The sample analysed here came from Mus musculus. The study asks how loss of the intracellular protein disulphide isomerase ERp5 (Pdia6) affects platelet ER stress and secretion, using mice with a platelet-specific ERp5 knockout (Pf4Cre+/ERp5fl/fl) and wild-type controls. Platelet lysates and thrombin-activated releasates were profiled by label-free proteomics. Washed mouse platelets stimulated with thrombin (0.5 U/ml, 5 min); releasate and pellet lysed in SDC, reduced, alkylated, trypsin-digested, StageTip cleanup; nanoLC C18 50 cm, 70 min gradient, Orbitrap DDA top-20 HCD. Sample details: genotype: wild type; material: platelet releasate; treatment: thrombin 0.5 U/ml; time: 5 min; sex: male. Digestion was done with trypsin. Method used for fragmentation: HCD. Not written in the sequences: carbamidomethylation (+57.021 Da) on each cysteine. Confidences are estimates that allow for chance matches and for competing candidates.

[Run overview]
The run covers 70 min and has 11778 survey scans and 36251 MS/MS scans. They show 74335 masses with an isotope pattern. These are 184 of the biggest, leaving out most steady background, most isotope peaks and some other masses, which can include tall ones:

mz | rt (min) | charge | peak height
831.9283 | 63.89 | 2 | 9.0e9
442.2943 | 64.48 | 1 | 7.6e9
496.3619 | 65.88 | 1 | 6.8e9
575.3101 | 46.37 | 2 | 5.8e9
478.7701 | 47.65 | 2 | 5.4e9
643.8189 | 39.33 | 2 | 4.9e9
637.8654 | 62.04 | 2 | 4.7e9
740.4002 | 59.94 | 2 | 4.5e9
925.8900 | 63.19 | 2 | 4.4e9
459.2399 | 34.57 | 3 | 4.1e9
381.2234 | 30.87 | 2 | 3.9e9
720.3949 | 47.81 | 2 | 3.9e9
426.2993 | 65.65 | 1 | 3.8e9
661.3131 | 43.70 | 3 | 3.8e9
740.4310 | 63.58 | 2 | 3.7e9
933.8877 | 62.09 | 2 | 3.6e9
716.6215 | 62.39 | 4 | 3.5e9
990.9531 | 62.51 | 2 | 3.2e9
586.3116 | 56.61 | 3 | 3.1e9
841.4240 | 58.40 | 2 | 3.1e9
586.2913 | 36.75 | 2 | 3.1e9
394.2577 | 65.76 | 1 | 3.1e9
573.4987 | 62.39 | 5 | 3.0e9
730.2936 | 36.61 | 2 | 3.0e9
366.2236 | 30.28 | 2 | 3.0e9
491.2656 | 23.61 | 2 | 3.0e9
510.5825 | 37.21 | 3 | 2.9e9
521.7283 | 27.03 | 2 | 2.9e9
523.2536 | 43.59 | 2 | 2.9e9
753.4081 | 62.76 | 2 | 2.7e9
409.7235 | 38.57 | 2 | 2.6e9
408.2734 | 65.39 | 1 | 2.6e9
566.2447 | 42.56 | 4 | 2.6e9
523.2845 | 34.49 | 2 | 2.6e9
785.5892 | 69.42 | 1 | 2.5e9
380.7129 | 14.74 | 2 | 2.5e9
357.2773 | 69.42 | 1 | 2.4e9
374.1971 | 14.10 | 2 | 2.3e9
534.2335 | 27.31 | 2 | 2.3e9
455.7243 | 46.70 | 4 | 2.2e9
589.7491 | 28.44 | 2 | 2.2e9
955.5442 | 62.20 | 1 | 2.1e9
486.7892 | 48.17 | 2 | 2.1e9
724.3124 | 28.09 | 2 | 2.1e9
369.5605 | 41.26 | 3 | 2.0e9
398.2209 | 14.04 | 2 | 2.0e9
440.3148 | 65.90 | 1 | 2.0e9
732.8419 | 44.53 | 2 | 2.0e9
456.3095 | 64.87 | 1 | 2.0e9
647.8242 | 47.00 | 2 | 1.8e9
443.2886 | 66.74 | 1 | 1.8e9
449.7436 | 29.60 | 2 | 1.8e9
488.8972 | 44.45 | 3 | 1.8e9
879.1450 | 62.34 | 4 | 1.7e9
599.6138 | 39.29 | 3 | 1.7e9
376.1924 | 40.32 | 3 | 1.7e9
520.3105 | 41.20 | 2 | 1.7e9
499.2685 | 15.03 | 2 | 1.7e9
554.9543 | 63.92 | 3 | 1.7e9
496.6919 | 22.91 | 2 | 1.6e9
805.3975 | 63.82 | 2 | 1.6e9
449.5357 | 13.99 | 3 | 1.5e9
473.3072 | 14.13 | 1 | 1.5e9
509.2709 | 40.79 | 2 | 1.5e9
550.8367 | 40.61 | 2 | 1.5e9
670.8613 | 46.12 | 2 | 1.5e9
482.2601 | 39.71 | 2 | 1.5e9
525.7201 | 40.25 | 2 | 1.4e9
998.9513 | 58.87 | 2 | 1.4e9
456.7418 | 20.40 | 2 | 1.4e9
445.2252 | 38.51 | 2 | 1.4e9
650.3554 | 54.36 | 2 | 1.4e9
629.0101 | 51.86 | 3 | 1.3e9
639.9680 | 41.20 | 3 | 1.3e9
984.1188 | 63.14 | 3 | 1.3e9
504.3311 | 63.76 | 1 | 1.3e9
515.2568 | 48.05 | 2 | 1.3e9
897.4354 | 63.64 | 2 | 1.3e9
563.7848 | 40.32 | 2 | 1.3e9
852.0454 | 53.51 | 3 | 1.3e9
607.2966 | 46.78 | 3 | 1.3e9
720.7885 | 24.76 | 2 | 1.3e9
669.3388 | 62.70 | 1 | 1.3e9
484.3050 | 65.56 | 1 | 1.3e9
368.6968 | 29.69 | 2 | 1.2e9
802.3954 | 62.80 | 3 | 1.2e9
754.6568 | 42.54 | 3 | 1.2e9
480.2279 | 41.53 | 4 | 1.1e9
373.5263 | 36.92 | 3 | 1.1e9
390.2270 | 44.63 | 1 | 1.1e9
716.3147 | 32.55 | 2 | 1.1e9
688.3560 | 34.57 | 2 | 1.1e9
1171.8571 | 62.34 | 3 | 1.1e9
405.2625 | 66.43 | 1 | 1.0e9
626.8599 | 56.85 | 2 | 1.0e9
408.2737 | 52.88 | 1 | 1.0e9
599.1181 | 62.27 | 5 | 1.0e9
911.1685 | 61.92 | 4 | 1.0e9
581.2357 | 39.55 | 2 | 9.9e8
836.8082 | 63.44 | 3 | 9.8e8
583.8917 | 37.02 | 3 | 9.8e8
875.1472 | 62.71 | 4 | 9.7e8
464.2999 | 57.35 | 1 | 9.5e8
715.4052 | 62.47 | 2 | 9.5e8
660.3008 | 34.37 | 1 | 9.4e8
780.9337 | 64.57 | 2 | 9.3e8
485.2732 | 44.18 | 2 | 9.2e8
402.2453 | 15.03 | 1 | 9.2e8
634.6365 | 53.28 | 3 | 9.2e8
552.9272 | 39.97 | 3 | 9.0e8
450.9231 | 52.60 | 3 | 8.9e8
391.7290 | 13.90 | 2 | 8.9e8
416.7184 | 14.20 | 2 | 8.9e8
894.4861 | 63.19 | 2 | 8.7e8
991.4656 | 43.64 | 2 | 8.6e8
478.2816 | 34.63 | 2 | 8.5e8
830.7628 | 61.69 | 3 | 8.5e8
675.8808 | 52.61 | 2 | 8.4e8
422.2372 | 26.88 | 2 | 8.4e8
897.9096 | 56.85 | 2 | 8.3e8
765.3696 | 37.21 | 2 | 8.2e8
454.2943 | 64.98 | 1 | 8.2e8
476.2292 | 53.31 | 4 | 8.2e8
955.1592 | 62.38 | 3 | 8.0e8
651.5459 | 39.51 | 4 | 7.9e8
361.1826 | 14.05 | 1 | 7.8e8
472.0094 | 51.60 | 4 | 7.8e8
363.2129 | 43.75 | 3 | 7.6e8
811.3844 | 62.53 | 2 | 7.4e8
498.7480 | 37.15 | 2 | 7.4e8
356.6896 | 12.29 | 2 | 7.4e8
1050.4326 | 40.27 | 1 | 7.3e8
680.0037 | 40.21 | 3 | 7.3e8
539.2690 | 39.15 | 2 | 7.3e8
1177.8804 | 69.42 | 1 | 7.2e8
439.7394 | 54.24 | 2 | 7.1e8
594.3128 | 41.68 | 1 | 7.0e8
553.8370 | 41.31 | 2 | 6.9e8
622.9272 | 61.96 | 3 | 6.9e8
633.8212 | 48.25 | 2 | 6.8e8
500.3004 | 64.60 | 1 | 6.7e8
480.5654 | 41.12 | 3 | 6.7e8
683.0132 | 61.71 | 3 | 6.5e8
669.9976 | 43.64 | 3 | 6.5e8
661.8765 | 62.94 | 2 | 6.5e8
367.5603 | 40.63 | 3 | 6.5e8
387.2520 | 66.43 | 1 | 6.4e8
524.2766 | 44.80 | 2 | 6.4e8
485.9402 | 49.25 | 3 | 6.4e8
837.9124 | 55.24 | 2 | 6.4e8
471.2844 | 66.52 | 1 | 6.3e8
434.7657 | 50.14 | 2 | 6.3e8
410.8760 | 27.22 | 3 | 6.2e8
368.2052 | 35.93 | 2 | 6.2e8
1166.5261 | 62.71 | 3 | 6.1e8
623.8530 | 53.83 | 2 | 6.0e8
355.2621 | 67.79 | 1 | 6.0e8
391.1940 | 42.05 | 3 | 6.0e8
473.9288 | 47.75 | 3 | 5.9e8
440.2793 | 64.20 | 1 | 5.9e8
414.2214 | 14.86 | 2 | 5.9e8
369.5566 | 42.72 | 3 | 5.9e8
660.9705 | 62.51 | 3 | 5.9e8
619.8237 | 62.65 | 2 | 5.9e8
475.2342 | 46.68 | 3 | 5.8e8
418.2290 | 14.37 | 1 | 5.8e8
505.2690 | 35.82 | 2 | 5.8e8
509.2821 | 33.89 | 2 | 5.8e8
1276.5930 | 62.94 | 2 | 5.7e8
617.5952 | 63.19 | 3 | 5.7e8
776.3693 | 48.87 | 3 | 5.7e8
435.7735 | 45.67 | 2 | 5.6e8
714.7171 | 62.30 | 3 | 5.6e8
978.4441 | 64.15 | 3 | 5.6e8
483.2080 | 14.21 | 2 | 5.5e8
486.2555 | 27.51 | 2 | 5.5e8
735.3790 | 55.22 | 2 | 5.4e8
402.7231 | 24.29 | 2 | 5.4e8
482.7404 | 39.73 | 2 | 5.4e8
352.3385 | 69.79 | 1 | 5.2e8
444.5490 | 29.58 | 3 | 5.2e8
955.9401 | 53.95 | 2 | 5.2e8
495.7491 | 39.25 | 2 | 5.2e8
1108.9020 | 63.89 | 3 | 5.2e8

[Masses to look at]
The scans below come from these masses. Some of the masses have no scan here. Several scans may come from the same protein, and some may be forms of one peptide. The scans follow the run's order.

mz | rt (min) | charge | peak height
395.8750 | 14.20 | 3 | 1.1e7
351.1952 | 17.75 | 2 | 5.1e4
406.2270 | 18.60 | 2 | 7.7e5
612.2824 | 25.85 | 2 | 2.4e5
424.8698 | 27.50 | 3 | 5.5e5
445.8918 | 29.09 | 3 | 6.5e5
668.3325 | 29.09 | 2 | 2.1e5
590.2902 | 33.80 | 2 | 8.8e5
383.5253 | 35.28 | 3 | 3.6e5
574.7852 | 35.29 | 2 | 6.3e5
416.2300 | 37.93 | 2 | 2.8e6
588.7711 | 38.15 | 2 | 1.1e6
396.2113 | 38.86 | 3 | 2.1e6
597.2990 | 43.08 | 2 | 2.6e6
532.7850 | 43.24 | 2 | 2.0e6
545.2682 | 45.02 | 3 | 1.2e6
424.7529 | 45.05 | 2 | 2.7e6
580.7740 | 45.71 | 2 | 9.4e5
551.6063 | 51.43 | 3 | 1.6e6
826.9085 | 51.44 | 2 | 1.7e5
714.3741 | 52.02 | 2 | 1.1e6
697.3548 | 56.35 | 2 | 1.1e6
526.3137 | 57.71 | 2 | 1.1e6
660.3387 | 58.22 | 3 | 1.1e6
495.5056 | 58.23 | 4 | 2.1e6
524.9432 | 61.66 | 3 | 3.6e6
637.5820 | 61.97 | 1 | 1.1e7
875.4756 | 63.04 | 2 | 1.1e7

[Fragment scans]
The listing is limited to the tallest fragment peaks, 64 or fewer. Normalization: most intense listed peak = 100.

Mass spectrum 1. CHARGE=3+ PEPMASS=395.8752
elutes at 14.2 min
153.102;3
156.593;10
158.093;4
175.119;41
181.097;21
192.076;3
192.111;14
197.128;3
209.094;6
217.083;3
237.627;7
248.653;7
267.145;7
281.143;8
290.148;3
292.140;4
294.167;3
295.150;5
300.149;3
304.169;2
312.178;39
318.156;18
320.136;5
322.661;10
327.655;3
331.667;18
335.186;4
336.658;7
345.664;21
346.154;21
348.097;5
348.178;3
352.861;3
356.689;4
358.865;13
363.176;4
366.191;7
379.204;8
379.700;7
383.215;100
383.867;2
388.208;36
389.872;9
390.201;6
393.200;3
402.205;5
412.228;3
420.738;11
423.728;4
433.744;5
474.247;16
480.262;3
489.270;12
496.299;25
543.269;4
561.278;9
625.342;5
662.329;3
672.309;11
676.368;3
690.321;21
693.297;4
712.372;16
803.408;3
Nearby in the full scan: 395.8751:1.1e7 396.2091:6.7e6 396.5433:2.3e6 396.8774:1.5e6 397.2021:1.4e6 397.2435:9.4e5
Ions assigned: 175.119 is y1; 312.178 is y2; 156.593 is y2++; 383.215 is y3; 192.111 is y3++; 496.299 is y4; 248.653 is y4++; 625.342 is y5; 561.278 is b5; 281.143 is b5++; 690.321 is b6; 345.664 is b6++; 803.408 is b7; 402.205 is b7++; 158.093 is y1-NH3; 294.167 is y2-H2O; 295.150 is y2-NH3; 366.191 is y3-NH3; 304.169 is y5-H2O++; 543.269 is b5-H2O; 672.309 is b6-H2O; 336.658 is b6-H2O++; 393.200 is b7-H2O++; 389.872 is precursor-H2O+++; 390.201 is precursor-NH3+++
Peptide call: MDKSVELAHR
Confidence: 0.55
Could also be: MDKVSELAHR [0.30]
These differ by one swap of neighbours.
Protein: Apolipoprotein B-100 (Apob, E9Q414), if the peptide is right

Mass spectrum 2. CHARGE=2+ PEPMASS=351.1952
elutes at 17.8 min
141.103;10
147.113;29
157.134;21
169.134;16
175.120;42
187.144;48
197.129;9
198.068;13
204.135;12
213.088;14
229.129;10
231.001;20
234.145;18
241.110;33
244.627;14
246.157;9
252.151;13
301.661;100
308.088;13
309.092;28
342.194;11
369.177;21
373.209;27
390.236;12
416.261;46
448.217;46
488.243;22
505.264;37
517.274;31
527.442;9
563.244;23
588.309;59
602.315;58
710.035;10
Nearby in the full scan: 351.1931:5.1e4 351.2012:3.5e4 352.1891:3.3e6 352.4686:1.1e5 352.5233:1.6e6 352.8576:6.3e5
Ions assigned: 147.113 is y1; 234.145 is y2; 390.236 is y4; 505.264 is y5; 602.315 is y6; 301.661 is y6++; 197.129 is b2; 369.177 is b4; 373.209 is y4-NH3; 169.134 is a2; 342.194 is precursor-H2O++; 213.088 is internal-PD
Peptide call: VPDGVSK
Confidence: 0.99
Protein: Apolipoprotein B-100 (Apob, E9Q414)

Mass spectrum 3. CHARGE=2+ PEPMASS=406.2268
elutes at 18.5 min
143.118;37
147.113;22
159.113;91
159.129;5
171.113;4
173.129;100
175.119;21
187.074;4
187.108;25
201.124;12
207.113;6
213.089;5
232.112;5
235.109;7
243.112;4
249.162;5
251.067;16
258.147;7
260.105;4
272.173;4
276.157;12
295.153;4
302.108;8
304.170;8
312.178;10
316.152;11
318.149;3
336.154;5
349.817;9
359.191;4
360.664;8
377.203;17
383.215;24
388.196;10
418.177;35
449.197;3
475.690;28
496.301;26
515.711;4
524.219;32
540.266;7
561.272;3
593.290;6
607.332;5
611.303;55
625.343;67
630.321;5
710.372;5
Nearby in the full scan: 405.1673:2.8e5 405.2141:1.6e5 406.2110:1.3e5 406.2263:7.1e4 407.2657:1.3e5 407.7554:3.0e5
Ions assigned: 175.119 is y1; 312.178 is y2; 383.215 is y3; 496.301 is y4; 625.343 is y5; 187.108 is b2; 316.152 is b3; 295.153 is y2-NH3; 607.332 is y5-H2O; 304.170 is y5-H2O++; 159.113 is a2
Peptide call: SVELAHR
Confidence: 0.90
Protein: Apolipoprotein B-100 (Apob, E9Q414)

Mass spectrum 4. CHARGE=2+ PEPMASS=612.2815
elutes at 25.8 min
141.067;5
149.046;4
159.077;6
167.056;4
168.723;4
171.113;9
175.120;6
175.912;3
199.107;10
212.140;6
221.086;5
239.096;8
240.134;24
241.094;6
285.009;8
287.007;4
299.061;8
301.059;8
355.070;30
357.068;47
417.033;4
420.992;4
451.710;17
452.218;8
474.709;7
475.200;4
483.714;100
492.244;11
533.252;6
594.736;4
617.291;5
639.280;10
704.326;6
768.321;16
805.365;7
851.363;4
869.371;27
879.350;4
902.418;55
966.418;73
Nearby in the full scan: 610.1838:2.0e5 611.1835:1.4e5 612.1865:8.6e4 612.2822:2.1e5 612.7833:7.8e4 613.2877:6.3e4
Ions assigned: 175.120 is y1; 492.244 is y4; 639.280 is y5; 768.321 is y6; 869.371 is y7; 966.418 is y8; 483.714 is y8++; 533.252 is y9++; 159.077 is b2; 704.326 is y6-CH4SO; 851.363 is y7-H2O; 474.709 is y8-H2O++; 475.200 is y8-NH3++; 141.067 is b2-H2O; 240.134 is b3-H2O; 171.113 is internal-PT-CO; 199.107 is internal-PT
Peptide call: GTVPTEM[Oxidation]STER
Confidence: 0.99
Protein: Apolipoprotein B-100 (Apob, E9Q414)

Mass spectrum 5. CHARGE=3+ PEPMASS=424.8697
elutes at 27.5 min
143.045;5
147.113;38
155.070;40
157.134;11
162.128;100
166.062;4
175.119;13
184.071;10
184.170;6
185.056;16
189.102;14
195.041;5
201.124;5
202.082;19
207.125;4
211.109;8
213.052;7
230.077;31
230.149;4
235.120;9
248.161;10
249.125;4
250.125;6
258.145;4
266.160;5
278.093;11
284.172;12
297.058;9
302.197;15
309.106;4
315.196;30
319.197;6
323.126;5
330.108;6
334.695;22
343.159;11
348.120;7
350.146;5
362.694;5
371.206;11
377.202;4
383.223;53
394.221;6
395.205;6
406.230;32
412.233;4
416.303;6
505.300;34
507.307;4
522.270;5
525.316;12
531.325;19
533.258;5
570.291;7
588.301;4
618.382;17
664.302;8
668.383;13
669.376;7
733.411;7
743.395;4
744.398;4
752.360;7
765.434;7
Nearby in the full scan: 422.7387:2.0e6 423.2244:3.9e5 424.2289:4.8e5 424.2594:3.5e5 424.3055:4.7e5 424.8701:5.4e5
Ions assigned: 175.119 is y1; 416.303 is y3; 531.325 is y4; 668.383 is y5; 334.695 is y5++; 765.434 is y6; 383.223 is y6++; 522.270 is y8++; 230.077 is b2; 570.291 is y9-H2O++; 213.052 is b2-NH3; 202.082 is a2; 350.146 is internal-DPH
Peptide call: DNYDPHDLKR
Confidence: 0.99
Protein: Apolipoprotein B-100 (Apob, E9Q414)
Apparently also in the isolation window: NDLVSATK [z=2] - 147.113 is y1; 248.161 is y2; 319.197 is y3; 343.159 is b3; 406.230 is y4; 505.300 is y5; 618.382 is y6; 733.411 is y7

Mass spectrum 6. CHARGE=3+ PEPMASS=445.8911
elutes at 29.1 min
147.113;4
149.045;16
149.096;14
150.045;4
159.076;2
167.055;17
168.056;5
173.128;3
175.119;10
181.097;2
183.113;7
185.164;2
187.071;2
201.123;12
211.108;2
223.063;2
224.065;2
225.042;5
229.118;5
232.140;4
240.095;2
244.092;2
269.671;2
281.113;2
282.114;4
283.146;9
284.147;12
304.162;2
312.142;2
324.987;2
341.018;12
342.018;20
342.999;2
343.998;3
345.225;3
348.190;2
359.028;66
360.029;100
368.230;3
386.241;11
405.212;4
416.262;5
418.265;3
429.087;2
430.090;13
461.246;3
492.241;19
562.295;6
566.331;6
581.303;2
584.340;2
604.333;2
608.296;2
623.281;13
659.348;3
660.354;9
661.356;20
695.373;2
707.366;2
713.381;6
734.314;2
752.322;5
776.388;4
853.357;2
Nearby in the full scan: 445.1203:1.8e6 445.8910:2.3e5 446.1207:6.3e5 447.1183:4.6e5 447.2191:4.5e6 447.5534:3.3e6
Ions assigned: 175.119 is y1; 304.162 is y2; 405.212 is y3; 492.241 is y4; 623.281 is y5; 312.142 is y5++; 752.322 is y6; 386.241 is b4; 584.340 is b6; 713.381 is b7; 734.314 is y6-H2O; 368.230 is b4-H2O; 566.331 is b6-H2O; 695.373 is b7-H2O; 348.190 is b7-H2O++
Peptide call: KGTVPTEMSTER
Confidence: 0.99
Protein: Apolipoprotein B-100 (Apob, E9Q414)

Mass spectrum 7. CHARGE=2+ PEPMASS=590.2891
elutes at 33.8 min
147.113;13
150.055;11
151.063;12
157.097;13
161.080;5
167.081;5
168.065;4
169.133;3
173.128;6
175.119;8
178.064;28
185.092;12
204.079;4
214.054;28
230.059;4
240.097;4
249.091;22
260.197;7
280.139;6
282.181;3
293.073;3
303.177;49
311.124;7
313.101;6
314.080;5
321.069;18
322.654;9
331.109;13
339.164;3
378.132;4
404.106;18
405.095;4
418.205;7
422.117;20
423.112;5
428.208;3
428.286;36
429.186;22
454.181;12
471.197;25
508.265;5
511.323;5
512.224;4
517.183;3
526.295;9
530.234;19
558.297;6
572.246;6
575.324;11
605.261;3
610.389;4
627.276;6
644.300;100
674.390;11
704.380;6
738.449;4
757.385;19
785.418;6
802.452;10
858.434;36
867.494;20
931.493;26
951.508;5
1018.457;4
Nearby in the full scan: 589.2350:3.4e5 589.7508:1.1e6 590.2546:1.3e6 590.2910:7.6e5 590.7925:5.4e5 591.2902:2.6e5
Ions assigned: 147.113 is y1; 260.197 is y2; 428.286 is y4; 575.324 is y5; 674.390 is y6; 802.452 is y7; 931.493 is y8; 249.091 is b2; 378.132 is b3; 605.261 is b5; 511.323 is y5-CH4SO; 558.297 is y5-NH3; 610.389 is y6-CH4SO; 738.449 is y7-CH4SO; 785.418 is y7-NH3; 867.494 is y8-CH4SO; 185.092 is b2-CH4SO
Peptide call: TM[Oxidation]EQVM[Oxidation]PALK
Confidence: 0.99
Protein: Apolipoprotein B-100 (Apob, E9Q414)
Apparently also in the isolation window: CCTLPEDQR [z=2] - 175.119 is y1; 303.177 is y2; 321.069 is b2; 418.205 is y3; 422.117 is b3; 644.300 is y5; 757.385 is y6; 858.434 is y7; 1018.457 is y8

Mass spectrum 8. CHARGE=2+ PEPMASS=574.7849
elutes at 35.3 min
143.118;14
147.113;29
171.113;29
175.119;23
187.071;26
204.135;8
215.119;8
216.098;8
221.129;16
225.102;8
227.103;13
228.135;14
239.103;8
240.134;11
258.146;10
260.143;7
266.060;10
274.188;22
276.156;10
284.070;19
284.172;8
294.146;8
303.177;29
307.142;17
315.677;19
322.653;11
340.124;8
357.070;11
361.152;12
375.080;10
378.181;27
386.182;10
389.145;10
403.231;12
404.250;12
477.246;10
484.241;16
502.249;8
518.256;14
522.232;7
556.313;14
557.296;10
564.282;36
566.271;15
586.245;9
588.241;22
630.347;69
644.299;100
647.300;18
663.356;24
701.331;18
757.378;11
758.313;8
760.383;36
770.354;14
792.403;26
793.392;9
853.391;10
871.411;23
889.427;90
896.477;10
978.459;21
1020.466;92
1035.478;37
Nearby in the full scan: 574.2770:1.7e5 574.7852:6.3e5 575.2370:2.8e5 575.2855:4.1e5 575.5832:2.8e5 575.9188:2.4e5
Ions assigned: 175.119 is y1; 274.188 is y2; 403.231 is y3; 518.256 is y4; 647.300 is y5; 760.383 is y6; 889.427 is y7; 1020.466 is y8; 260.143 is b2; 871.411 is y7-H2O; 566.271 is precursor-NH3++
Peptide call: KMELEDEVR
Confidence: 0.99
Protein: Apolipoprotein B-100 (Apob, E9Q414)

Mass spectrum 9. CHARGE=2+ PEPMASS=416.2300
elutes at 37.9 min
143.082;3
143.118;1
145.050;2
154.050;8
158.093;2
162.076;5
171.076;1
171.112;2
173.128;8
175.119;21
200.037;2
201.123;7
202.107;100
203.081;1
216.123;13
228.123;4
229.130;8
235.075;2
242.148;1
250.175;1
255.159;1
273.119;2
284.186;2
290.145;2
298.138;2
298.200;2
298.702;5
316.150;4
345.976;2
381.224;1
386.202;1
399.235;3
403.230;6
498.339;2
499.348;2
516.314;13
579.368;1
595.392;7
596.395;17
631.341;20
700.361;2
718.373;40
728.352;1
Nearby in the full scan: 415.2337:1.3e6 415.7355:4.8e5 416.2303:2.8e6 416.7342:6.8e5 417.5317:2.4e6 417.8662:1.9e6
Ions assigned: 175.119 is y1; 290.145 is y2; 403.230 is y3; 516.314 is y4; 631.341 is y5; 718.373 is y6; 201.123 is b2; 316.150 is b3; 158.093 is y1-NH3; 273.119 is y2-NH3; 386.202 is y3-NH3; 700.361 is y6-H2O; 298.138 is b3-H2O; 173.128 is a2
Peptide call: ISDIIDR
Confidence: 0.99
Protein: Apolipoprotein B-100 (Apob, E9Q414) (or a close relative)

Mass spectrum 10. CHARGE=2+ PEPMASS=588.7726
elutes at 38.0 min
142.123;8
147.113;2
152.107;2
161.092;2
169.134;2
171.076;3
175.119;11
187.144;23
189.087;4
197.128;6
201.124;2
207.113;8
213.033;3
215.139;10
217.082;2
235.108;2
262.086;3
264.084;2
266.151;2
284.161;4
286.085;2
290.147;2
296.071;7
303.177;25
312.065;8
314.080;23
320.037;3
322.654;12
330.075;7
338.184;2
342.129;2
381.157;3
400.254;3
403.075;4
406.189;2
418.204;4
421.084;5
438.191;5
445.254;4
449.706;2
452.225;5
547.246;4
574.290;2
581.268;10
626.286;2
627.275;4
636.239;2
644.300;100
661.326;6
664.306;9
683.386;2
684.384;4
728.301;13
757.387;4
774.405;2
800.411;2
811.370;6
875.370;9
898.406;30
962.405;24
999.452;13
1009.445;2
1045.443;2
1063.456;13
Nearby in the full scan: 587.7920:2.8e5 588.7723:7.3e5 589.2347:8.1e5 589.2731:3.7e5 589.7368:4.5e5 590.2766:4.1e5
Ions assigned: 175.119 is y1; 338.184 is y2; 452.225 is y3; 581.268 is y4; 728.301 is y5; 875.370 is y6; 438.191 is y6++; 962.405 is y7; 1063.456 is y8; 215.139 is b2; 664.306 is y5-CH4SO; 811.370 is y6-CH4SO; 406.189 is y6-CH4SO++; 898.406 is y7-CH4SO; 999.452 is y8-CH4SO; 1045.443 is y8-H2O; 197.128 is b2-H2O; 284.161 is b3-H2O; 187.144 is a2
Peptide call: ITSFM[Oxidation]ENYR
Confidence: 0.99
Protein: Apolipoprotein B-100 (Apob, E9Q414)

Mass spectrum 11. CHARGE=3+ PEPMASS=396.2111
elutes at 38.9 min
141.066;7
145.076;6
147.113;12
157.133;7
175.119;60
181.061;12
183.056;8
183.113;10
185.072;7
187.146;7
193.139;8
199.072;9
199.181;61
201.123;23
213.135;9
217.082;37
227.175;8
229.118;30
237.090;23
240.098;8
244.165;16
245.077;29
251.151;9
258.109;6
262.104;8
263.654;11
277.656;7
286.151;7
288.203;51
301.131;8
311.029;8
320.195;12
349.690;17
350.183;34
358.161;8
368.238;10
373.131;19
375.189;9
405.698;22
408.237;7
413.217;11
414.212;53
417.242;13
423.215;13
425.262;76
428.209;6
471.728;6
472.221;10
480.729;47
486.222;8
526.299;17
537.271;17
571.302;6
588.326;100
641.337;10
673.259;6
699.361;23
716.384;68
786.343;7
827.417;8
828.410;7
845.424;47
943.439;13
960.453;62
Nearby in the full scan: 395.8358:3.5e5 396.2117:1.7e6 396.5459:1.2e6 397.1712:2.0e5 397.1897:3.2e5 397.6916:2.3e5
Ions assigned: 175.119 is y1; 288.203 is y2; 425.262 is y3; 213.135 is y3++; 588.326 is y4; 716.384 is y5; 845.424 is y6; 423.215 is y6++; 960.453 is y7; 480.729 is y7++; 537.271 is y8++; 227.175 is b2; 408.237 is y3-NH3; 571.302 is y4-NH3; 286.151 is y4-NH3++; 699.361 is y5-NH3; 350.183 is y5-NH3++; 827.417 is y6-H2O; 414.212 is y6-H2O++; 471.728 is y7-H2O++; 472.221 is y7-NH3++; 199.181 is a2; 201.123 is internal-LD-CO; 217.082 is internal-DE-CO; 229.118 is internal-LD; 240.098 is internal-EQ-H2O; 245.077 is internal-DE; 251.151 is internal-HI; 258.109 is internal-EQ; 301.131 is internal-YH; 358.161 is internal-LDE; 486.222 is internal-LDEQ
Peptide call: ILDEQYHIR
Confidence: 0.99
Protein: Apolipoprotein B-100 (Apob, E9Q414)

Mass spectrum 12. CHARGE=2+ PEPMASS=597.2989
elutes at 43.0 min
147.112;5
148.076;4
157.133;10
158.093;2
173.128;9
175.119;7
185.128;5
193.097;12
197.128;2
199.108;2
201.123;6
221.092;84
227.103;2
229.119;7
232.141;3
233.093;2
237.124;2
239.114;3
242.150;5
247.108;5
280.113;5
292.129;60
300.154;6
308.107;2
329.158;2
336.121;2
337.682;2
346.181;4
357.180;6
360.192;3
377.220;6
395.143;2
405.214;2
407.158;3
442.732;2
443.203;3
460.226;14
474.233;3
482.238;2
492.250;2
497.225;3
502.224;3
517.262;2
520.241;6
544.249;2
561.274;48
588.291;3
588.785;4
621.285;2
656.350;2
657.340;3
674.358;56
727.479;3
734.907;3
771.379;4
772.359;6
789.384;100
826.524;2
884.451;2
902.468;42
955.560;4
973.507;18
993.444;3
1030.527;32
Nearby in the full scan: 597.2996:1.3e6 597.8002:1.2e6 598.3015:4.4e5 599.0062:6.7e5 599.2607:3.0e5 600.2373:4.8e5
Ions assigned: 175.119 is y1; 232.141 is y2; 346.181 is y3; 460.226 is y4; 561.274 is y5; 674.358 is y6; 337.682 is y6++; 789.384 is y7; 902.468 is y8; 973.507 is y9; 1030.527 is y10; 221.092 is b2; 292.129 is b3; 405.214 is b4; 520.241 is b5; 158.093 is y1-NH3; 329.158 is y3-NH3; 443.203 is y4-NH3; 544.249 is y5-NH3; 656.350 is y6-H2O; 771.379 is y7-H2O; 772.359 is y7-NH3; 884.451 is y8-H2O; 442.732 is y8-H2O++; 502.224 is b5-H2O; 193.097 is a2; 377.220 is a4; 588.291 is precursor-H2O++; 588.785 is precursor-NH3++; 157.133 is internal-AL-CO; 185.128 is internal-AL; 201.123 is internal-LD-CO; 229.119 is internal-LD; 242.150 is internal-GAL; 300.154 is internal-ALD; 357.180 is internal-GALD
Peptide call: YGALDLTNNGR
Confidence: 0.99
Protein: Apolipoprotein B-100 (Apob, E9Q414)

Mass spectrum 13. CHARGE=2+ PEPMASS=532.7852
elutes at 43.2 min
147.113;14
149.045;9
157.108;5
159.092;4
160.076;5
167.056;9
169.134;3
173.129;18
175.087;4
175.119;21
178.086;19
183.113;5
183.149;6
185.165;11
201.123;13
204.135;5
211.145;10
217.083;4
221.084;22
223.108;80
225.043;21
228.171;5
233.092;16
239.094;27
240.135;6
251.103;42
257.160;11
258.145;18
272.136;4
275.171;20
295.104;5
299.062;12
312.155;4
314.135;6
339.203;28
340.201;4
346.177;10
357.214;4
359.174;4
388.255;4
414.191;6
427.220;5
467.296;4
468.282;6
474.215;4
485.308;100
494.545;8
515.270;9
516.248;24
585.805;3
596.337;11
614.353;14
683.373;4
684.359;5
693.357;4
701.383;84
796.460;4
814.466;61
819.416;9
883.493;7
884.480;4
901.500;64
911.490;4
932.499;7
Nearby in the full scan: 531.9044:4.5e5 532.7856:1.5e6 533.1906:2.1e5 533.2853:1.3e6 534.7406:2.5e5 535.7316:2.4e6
Ions assigned: 147.113 is y1; 275.171 is y2; 388.255 is y3; 485.308 is y4; 614.353 is y5; 701.383 is y6; 814.466 is y7; 901.500 is y8; 251.103 is b2; 257.160 is y2-H2O; 258.145 is y2-NH3; 467.296 is y4-H2O; 468.282 is y4-NH3; 596.337 is y5-H2O; 683.373 is y6-H2O; 684.359 is y6-NH3; 796.460 is y7-H2O; 883.493 is y8-H2O; 884.480 is y8-NH3; 233.092 is b2-H2O; 346.177 is b3-H2O; 223.108 is a2; 173.129 is internal-SL-CO; 183.113 is internal-SL-H2O; 183.149 is internal-PL-CO; 201.123 is internal-SL; 211.145 is internal-PL; 217.083 is internal-SE; 314.135 is internal-SEP; 339.203 is internal-PLQ; 427.220 is internal-LSEP
Peptide call: YSLSEPLQK
Confidence: 0.99
Protein: Apolipoprotein B-100 (Apob, E9Q414)

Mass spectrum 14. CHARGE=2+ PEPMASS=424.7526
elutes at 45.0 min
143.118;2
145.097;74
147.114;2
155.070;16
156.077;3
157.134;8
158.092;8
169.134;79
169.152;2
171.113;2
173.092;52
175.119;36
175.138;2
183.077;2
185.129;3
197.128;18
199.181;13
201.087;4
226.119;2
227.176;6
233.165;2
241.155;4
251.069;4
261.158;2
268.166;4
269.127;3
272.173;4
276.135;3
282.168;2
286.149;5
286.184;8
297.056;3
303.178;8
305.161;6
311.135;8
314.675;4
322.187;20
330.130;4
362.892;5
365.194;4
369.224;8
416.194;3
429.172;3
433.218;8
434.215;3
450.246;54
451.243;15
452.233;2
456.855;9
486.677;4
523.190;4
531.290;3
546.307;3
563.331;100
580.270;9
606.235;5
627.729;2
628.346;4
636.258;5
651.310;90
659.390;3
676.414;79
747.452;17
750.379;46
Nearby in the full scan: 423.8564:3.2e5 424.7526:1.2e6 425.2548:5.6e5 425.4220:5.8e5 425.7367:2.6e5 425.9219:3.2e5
Ions assigned: 175.119 is y1; 303.178 is y2; 450.246 is y3; 563.331 is y4; 282.168 is y4++; 676.414 is y5; 747.452 is y6; 173.092 is b2; 158.092 is y1-NH3; 286.149 is y2-NH3; 433.218 is y3-NH3; 546.307 is y4-NH3; 659.390 is y5-NH3; 268.166 is b3-H2O; 145.097 is a2; 157.134 is internal-AI-CO; 185.129 is internal-AI; 199.181 is internal-IL-CO; 227.176 is internal-IL; 233.165 is internal-LF-CO; 261.158 is internal-LF; 276.135 is internal-FQ
Peptide call: TAILFQR
Confidence: 0.99
Protein: Apolipoprotein B-100 (Apob, E9Q414)

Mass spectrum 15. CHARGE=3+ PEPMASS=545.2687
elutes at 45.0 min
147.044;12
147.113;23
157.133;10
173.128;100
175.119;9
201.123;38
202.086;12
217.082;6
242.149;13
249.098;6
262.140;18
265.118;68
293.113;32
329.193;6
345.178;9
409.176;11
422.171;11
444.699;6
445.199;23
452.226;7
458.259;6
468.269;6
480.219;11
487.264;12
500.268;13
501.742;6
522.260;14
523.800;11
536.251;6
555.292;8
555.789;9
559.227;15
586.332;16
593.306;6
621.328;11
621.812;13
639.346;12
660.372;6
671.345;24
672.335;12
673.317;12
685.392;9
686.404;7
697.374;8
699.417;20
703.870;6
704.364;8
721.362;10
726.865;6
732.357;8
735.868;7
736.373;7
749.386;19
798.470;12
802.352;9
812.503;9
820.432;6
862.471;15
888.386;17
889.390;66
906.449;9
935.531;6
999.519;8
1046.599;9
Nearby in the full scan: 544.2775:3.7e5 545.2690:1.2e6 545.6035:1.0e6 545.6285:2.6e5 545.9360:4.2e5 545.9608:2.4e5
Ions assigned: 147.113 is y1; 262.140 is y2; 409.176 is y3; 522.260 is y4; 621.328 is y5; 749.386 is y6; 862.471 is y7; 500.268 is y8++; 621.812 is y10++; 671.345 is y11++; 735.868 is y12++; 293.113 is b2; 345.178 is y3-CH4SO; 458.259 is y4-CH4SO; 685.392 is y6-CH4SO; 732.357 is y6-NH3; 798.470 is y7-CH4SO; 935.531 is y8-CH4SO; 468.269 is y8-CH4SO++; 555.292 is y9-H2O++; 555.789 is y9-NH3++; 639.346 is y11-CH4SO++; 703.870 is y12-CH4SO++; 726.865 is y12-H2O++; 265.118 is a2; 480.219 is internal-VDQH; 736.373 is y12++ M+1
Peptide call: YEVDQHIQVLM[Oxidation]DK
Confidence: 0.99
Protein: Apolipoprotein B-100 (Apob, E9Q414)

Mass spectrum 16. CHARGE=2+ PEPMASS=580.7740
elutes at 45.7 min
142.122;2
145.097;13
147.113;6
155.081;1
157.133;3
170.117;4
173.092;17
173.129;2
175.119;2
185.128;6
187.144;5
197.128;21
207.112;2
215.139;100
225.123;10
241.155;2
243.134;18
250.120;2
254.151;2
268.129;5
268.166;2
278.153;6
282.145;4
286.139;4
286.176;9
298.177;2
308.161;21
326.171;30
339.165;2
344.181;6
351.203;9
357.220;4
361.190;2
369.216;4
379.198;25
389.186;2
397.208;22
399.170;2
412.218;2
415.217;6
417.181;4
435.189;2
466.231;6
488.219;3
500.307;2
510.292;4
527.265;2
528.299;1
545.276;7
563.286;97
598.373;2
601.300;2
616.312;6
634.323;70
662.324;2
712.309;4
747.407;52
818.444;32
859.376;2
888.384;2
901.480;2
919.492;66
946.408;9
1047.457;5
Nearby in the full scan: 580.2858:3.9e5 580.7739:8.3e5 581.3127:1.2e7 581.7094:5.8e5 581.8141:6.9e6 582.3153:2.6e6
Relative to scan 10, this peptide measures about 16.00 Da lighter. Recurring here: scan 10's b2 and y1. Moved by the same mass: that scan's y5 to 712.309, y6 to 859.376, y7 to 946.408, y8 to 1047.457.
Ions assigned: 175.119 is y1; 712.309 is y5; 859.376 is y6; 946.408 is y7; 1047.457 is y8; 215.139 is b2; 197.128 is b2-H2O; 187.144 is a2
Peptide call: ITSFMENYR
Confidence: 0.98
Protein: Apolipoprotein B-100 (Apob, E9Q414)
Apparently also in the isolation window: EITALAPSTMK [z=2] - 147.113 is y1; 243.134 is b2; 278.153 is y2; 344.181 is b3; 379.198 is y3; 415.217 is b4; 466.231 is y4; 528.299 is b5; 563.286 is y5; 634.323 is y6; 747.407 is y7; 818.444 is y8; 919.492 is y9

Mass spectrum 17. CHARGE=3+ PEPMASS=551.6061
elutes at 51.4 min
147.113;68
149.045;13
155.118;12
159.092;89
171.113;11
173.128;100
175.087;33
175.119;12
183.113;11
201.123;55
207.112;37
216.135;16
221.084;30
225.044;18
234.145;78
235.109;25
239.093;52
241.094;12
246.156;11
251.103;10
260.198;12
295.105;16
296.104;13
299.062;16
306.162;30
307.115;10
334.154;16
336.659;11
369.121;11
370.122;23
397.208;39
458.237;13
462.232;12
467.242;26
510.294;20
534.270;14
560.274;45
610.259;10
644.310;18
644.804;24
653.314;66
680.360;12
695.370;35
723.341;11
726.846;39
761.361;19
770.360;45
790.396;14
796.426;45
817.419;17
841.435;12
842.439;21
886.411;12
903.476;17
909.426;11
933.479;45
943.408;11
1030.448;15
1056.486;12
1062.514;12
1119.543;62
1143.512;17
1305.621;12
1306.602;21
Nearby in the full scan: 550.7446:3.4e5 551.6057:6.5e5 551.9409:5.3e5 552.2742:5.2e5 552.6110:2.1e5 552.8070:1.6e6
Ions assigned: 147.113 is y1; 234.145 is y2; 397.208 is y3; 510.294 is y4; 695.370 is y6; 796.426 is y7; 933.479 is y8; 467.242 is y8++; 1062.514 is y9; 1119.543 is y10; 560.274 is y10++; 1305.621 is y11; 653.314 is y11++; 726.846 is y12++; 770.360 is y13++; 201.123 is b2; 534.270 is b4; 1143.512 is b10; 216.135 is y2-H2O; 458.237 is y8-H2O++; 644.310 is y11-H2O++; 644.804 is y11-NH3++; 761.361 is y13-H2O++; 183.113 is b2-H2O; 173.128 is a2; 207.112 is internal-SF-CO; 235.109 is internal-SF; 251.103 is internal-YS; 306.162 is internal-FW-CO; 334.154 is internal-FW; 462.232 is internal-GQLY; 159.092 is imm W
Peptide call: LSFWGEHTGQLYSK
Confidence: 0.99
Protein: Apolipoprotein B-100 (Apob, E9Q414)

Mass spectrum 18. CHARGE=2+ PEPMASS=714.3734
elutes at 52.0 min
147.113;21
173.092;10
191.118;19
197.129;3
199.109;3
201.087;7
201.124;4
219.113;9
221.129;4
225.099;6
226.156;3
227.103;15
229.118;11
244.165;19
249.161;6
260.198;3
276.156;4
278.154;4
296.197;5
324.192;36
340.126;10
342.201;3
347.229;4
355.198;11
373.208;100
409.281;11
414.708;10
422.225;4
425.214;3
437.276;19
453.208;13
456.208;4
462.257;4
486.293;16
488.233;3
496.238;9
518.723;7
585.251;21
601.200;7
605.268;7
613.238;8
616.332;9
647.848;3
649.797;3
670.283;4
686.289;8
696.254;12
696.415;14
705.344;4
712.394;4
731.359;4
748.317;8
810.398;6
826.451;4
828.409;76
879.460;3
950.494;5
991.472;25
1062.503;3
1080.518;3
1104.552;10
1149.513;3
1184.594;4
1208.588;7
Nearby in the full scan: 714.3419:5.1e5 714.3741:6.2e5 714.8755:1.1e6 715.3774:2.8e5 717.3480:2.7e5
Ions assigned: 147.113 is y1; 244.165 is y2; 373.208 is y3; 488.233 is y4; 616.332 is y5; 731.359 is y6; 828.409 is y7; 414.708 is y7++; 991.472 is y8; 496.238 is y8++; 1104.552 is y9; 324.192 is b3; 437.276 is b4; 226.156 is y2-H2O; 355.198 is y3-H2O; 810.398 is y7-H2O; 197.129 is a2; 296.197 is a3; 409.281 is a4; 199.109 is internal-EP-CO; 227.103 is internal-EP; 456.208 is internal-PDKD; 585.251 is internal-PDKDE
Peptide call: [Gln->pyro-Glu]-QIVLYPDKDEPK
Confidence: 0.99
Protein: Apolipoprotein B-100 (Apob, E9Q414)
Apparently also in the isolation window: FAEEACALLTSSK [z=2] - 219.113 is b2; 422.225 is y4; 879.460 is y8; 950.494 is y9; 1208.588 is y11

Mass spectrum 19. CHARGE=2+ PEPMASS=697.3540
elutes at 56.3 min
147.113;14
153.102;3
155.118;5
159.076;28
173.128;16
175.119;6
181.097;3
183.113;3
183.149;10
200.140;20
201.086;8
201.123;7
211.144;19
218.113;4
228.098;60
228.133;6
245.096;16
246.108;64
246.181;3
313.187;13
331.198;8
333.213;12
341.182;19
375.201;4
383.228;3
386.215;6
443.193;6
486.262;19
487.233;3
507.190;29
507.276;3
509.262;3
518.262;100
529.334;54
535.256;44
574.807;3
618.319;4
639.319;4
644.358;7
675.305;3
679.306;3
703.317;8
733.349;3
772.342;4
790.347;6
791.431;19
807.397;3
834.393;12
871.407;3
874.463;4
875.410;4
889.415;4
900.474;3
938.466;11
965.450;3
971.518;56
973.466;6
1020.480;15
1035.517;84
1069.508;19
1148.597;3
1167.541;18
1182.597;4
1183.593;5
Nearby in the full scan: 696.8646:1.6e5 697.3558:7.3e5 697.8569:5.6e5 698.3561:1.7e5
Ions assigned: 147.113 is y1; 246.181 is y2; 333.213 is y3; 529.334 is y5; 644.358 is y6; 791.431 is y7; 938.466 is y8; 1035.517 is y9; 518.262 is y9++; 1148.597 is y10; 574.807 is y10++; 618.319 is y11++; 159.076 is b2; 246.108 is b3; 874.463 is y8-CH4SO; 971.518 is y9-CH4SO; 486.262 is y9-CH4SO++; 509.262 is y9-H2O++; 228.098 is b3-H2O; 341.182 is b4-H2O; 1183.593 is b12-CH4SO; 218.113 is a3; 173.128 is internal-SL-CO; 183.113 is internal-SL-H2O; 183.149 is internal-LP-CO; 201.123 is internal-SL; 211.144 is internal-LP; 245.096 is internal-PM[Oxidation]; 383.228 is internal-PVSV; 507.190 is internal-PM[Oxidation]FD; 703.317 is internal-PM[Oxidation]FDPV
Peptide call: SASLPM[Oxidation]FDPVSVK
Confidence: 0.99
Protein: Apolipoprotein B-100 (Apob, E9Q414)

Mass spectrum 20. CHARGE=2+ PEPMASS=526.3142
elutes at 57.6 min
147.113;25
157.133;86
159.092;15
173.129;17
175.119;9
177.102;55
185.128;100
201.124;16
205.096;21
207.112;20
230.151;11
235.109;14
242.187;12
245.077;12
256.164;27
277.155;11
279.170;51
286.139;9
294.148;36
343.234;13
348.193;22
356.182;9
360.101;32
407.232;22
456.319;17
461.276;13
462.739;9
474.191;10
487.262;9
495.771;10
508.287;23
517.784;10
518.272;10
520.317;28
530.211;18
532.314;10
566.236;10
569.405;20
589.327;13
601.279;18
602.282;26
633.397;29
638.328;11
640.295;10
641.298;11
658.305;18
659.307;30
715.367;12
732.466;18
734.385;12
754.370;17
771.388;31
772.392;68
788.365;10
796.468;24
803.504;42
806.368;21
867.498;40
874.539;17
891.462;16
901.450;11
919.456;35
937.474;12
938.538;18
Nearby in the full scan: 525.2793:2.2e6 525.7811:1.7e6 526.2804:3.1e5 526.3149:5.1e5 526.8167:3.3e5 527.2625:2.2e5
Ions assigned: 147.113 is y1; 294.148 is y2; 407.232 is y3; 520.317 is y4; 633.397 is y5; 796.468 is y6; 867.498 is y7; 938.538 is y8; 185.128 is b2; 256.164 is b3; 532.314 is b5; 230.151 is y2-CH4SO; 343.234 is y3-CH4SO; 456.319 is y4-CH4SO; 569.405 is y5-CH4SO; 732.466 is y6-CH4SO; 803.504 is y7-CH4SO; 874.539 is y8-CH4SO; 157.133 is a2; 348.193 is internal-AYL; 461.276 is internal-AYLL
Peptide call: LAAYLLLM[Oxidation]K
Confidence: 0.99
Protein: Apolipoprotein B-100 (Apob, E9Q414)

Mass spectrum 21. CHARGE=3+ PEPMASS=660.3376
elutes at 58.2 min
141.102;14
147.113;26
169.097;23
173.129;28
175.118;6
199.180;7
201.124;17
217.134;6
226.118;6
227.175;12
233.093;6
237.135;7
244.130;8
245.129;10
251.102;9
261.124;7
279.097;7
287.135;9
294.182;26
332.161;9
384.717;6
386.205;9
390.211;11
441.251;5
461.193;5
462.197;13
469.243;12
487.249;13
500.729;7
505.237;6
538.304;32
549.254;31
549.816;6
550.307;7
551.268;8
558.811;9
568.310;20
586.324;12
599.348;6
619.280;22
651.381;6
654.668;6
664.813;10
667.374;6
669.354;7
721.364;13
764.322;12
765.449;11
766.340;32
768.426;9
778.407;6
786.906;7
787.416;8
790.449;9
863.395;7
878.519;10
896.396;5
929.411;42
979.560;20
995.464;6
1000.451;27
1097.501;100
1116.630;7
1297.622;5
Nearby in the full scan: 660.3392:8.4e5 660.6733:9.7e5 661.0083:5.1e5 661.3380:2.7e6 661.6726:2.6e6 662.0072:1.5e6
Ions assigned: 147.113 is y1; 294.182 is y2; 441.251 is y3; 538.304 is y4; 651.381 is y5; 878.519 is y7; 979.560 is y8; 1116.630 is y9; 558.811 is y9++; 786.906 is y13++; 279.097 is b2; 261.124 is b4++; 764.322 is b6; 863.395 is b7; 1000.451 is b8; 500.729 is b8++; 664.813 is b11++; 721.364 is b12++; 549.816 is y9-H2O++; 550.307 is y9-NH3++; 599.348 is y10-H2O++; 778.407 is y13-NH3++; 251.102 is a2; 654.668 is precursor-NH3+++
Peptide call: YDKNQDVHTINLPFFK
Confidence: 0.99
Protein: Apolipoprotein B-100 (Apob, E9Q414)

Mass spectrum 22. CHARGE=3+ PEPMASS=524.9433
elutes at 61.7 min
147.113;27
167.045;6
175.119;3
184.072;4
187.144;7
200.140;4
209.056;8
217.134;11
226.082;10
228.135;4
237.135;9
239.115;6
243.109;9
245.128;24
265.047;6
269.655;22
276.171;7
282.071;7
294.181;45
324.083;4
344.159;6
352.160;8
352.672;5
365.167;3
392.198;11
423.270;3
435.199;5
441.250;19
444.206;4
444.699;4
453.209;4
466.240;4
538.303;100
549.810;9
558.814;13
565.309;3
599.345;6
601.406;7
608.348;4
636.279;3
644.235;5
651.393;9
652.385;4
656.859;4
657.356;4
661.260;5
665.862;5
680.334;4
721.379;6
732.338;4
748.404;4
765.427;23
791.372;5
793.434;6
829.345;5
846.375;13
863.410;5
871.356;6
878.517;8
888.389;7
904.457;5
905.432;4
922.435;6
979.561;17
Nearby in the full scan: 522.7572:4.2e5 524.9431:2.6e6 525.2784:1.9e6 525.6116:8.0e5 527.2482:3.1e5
Against scan 21, the neutral mass is about 406.18 Da lighter. The peaks in common include that scan's y1, y2, y3, y4, y5, y7, y8 and y9++.
Ions assigned: 147.113 is y1; 294.181 is y2; 441.250 is y3; 538.303 is y4; 269.655 is y4++; 651.393 is y5; 765.427 is y6; 878.517 is y7; 979.561 is y8; 558.814 is y9++; 608.348 is y10++; 665.862 is y11++; 243.109 is b2; 922.435 is b8; 276.171 is y2-H2O; 748.404 is y6-NH3; 549.810 is y9-H2O++; 599.345 is y10-H2O++; 656.859 is y11-H2O++; 721.379 is y12-NH3++; 226.082 is b2-NH3; 791.372 is b7-NH3; 453.209 is b8-NH3++; 200.140 is internal-IN-CO; 217.134 is internal-PF-CO; 228.135 is internal-IN; 237.135 is internal-VH; 239.115 is internal-HT; 245.128 is internal-PF; 352.160 is internal-DVH; 392.198 is internal-PFF; 466.240 is internal-HTIN; 657.356 is y11-H2O++ M+1
Peptide call: NQDVHTINLPFFK
Confidence: 0.99
Protein: Apolipoprotein B-100 (Apob, E9Q414)

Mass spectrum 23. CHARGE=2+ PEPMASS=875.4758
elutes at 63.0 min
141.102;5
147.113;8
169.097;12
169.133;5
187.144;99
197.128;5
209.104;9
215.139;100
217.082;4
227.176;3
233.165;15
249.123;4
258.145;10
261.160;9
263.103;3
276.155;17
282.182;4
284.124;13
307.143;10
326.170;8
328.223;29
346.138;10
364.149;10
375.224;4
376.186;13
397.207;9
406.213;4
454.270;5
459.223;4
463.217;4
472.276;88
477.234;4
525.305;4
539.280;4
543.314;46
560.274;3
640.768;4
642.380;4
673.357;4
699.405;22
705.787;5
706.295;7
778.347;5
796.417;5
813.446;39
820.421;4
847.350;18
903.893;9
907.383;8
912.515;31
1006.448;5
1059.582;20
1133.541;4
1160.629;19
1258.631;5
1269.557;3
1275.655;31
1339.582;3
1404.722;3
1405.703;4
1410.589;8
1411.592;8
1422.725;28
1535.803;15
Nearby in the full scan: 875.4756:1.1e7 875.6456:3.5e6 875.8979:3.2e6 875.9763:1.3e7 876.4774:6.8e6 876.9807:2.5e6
Ions assigned: 147.113 is y1; 276.155 is y2; 375.224 is y3; 472.276 is y4; 543.314 is y5; 642.380 is y6; 699.405 is y7; 813.446 is y8; 912.515 is y9; 1059.582 is y10; 1160.629 is y11; 1275.655 is y12; 1422.725 is y13; 1535.803 is y14; 215.139 is b2; 328.223 is b3; 258.145 is y2-H2O; 454.270 is y4-H2O; 525.305 is y5-H2O; 796.417 is y8-NH3; 1258.631 is y12-NH3; 1404.722 is y13-H2O; 1405.703 is y13-NH3; 197.128 is b2-H2O; 673.357 is b6-H2O; 820.421 is b7-H2O; 187.144 is a2; 141.102 is internal-AP-CO; 169.097 is internal-AP; 217.082 is internal-DT; 227.176 is internal-IL; 233.165 is internal-LF-CO; 249.123 is internal-TF; 261.160 is internal-LF; 263.103 is internal-FD; 326.170 is internal-PVE; 346.138 is internal-FDT-H2O; 364.149 is internal-FDT; 376.186 is internal-LFD; 397.207 is internal-APVE; 463.217 is internal-DTFV; 477.234 is internal-LFDT
Peptide call: TILFDTFVNGVAPVEK
Confidence: 0.99
Protein: Apolipoprotein B-100 (Apob, E9Q414)
Apparently also in the isolation window: AHCLSEVEHDTMPADLPAIAADFVEDQEVCK [z=4] - 209.104 is b2; 307.143 is y2; 406.213 is y3; 907.383 is y7; 1006.448 is y8; 1339.582 is y11

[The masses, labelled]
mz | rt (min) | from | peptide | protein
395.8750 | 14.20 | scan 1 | MDKSVELAHR (uncertain) | Apob, if the peptide is right
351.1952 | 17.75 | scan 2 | VPDGVSK | Apob
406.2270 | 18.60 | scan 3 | SVELAHR | Apob
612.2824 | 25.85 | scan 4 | GTVPTEM[Oxidation]STER | Apob
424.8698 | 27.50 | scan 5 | DNYDPHDLKR | Apob
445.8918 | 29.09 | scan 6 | KGTVPTEMSTER | Apob
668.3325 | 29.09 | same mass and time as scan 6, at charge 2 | KGTVPTEMSTER | Apob
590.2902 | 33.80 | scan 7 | TM[Oxidation]EQVM[Oxidation]PALK | Apob
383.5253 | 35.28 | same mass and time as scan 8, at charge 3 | KMELEDEVR | Apob
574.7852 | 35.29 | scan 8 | KMELEDEVR | Apob
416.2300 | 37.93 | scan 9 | ISDIIDR | Apob (or a close relative)
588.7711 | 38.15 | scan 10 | ITSFM[Oxidation]ENYR | Apob
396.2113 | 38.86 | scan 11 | ILDEQYHIR | Apob
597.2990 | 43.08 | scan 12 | YGALDLTNNGR | Apob
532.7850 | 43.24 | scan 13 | YSLSEPLQK | Apob
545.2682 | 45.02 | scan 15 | YEVDQHIQVLM[Oxidation]DK | Apob
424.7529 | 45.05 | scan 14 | TAILFQR | Apob
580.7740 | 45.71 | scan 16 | ITSFMENYR | Apob
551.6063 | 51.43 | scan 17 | LSFWGEHTGQLYSK | Apob
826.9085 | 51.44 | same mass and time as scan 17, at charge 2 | LSFWGEHTGQLYSK | Apob
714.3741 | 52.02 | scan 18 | [Gln->pyro-Glu]-QIVLYPDKDEPK | Apob
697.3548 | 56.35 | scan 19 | SASLPM[Oxidation]FDPVSVK | Apob
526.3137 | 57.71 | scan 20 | LAAYLLLM[Oxidation]K | Apob
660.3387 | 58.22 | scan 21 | YDKNQDVHTINLPFFK | Apob
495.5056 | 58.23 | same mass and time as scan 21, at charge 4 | YDKNQDVHTINLPFFK | Apob
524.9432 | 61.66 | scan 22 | NQDVHTINLPFFK | Apob
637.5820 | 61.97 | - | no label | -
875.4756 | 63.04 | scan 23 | TILFDTFVNGVAPVEK | Apob

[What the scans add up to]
- Scans 2, 3, 4, 5, 6, 7, 8, 9, 10, 11, 12, 13, 14, 15, 16, 17, 18, 19, 20, 21, 22 and 23: 21 peptides of Apolipoprotein B-100 (Apob, E9Q414). These scans cover residues 140-151, 196-207, 498-507, 533-557, 559-567, 642-654, 726-732, 1803-1813, 1918-1931, 2059-2074, 2141-2149, 2186-2195, 2210-2218, 2302-2315 and 2347-2375 of its 4505 residues. 1 of the peptides could also come from a close relative. Scan 1 may belong here too.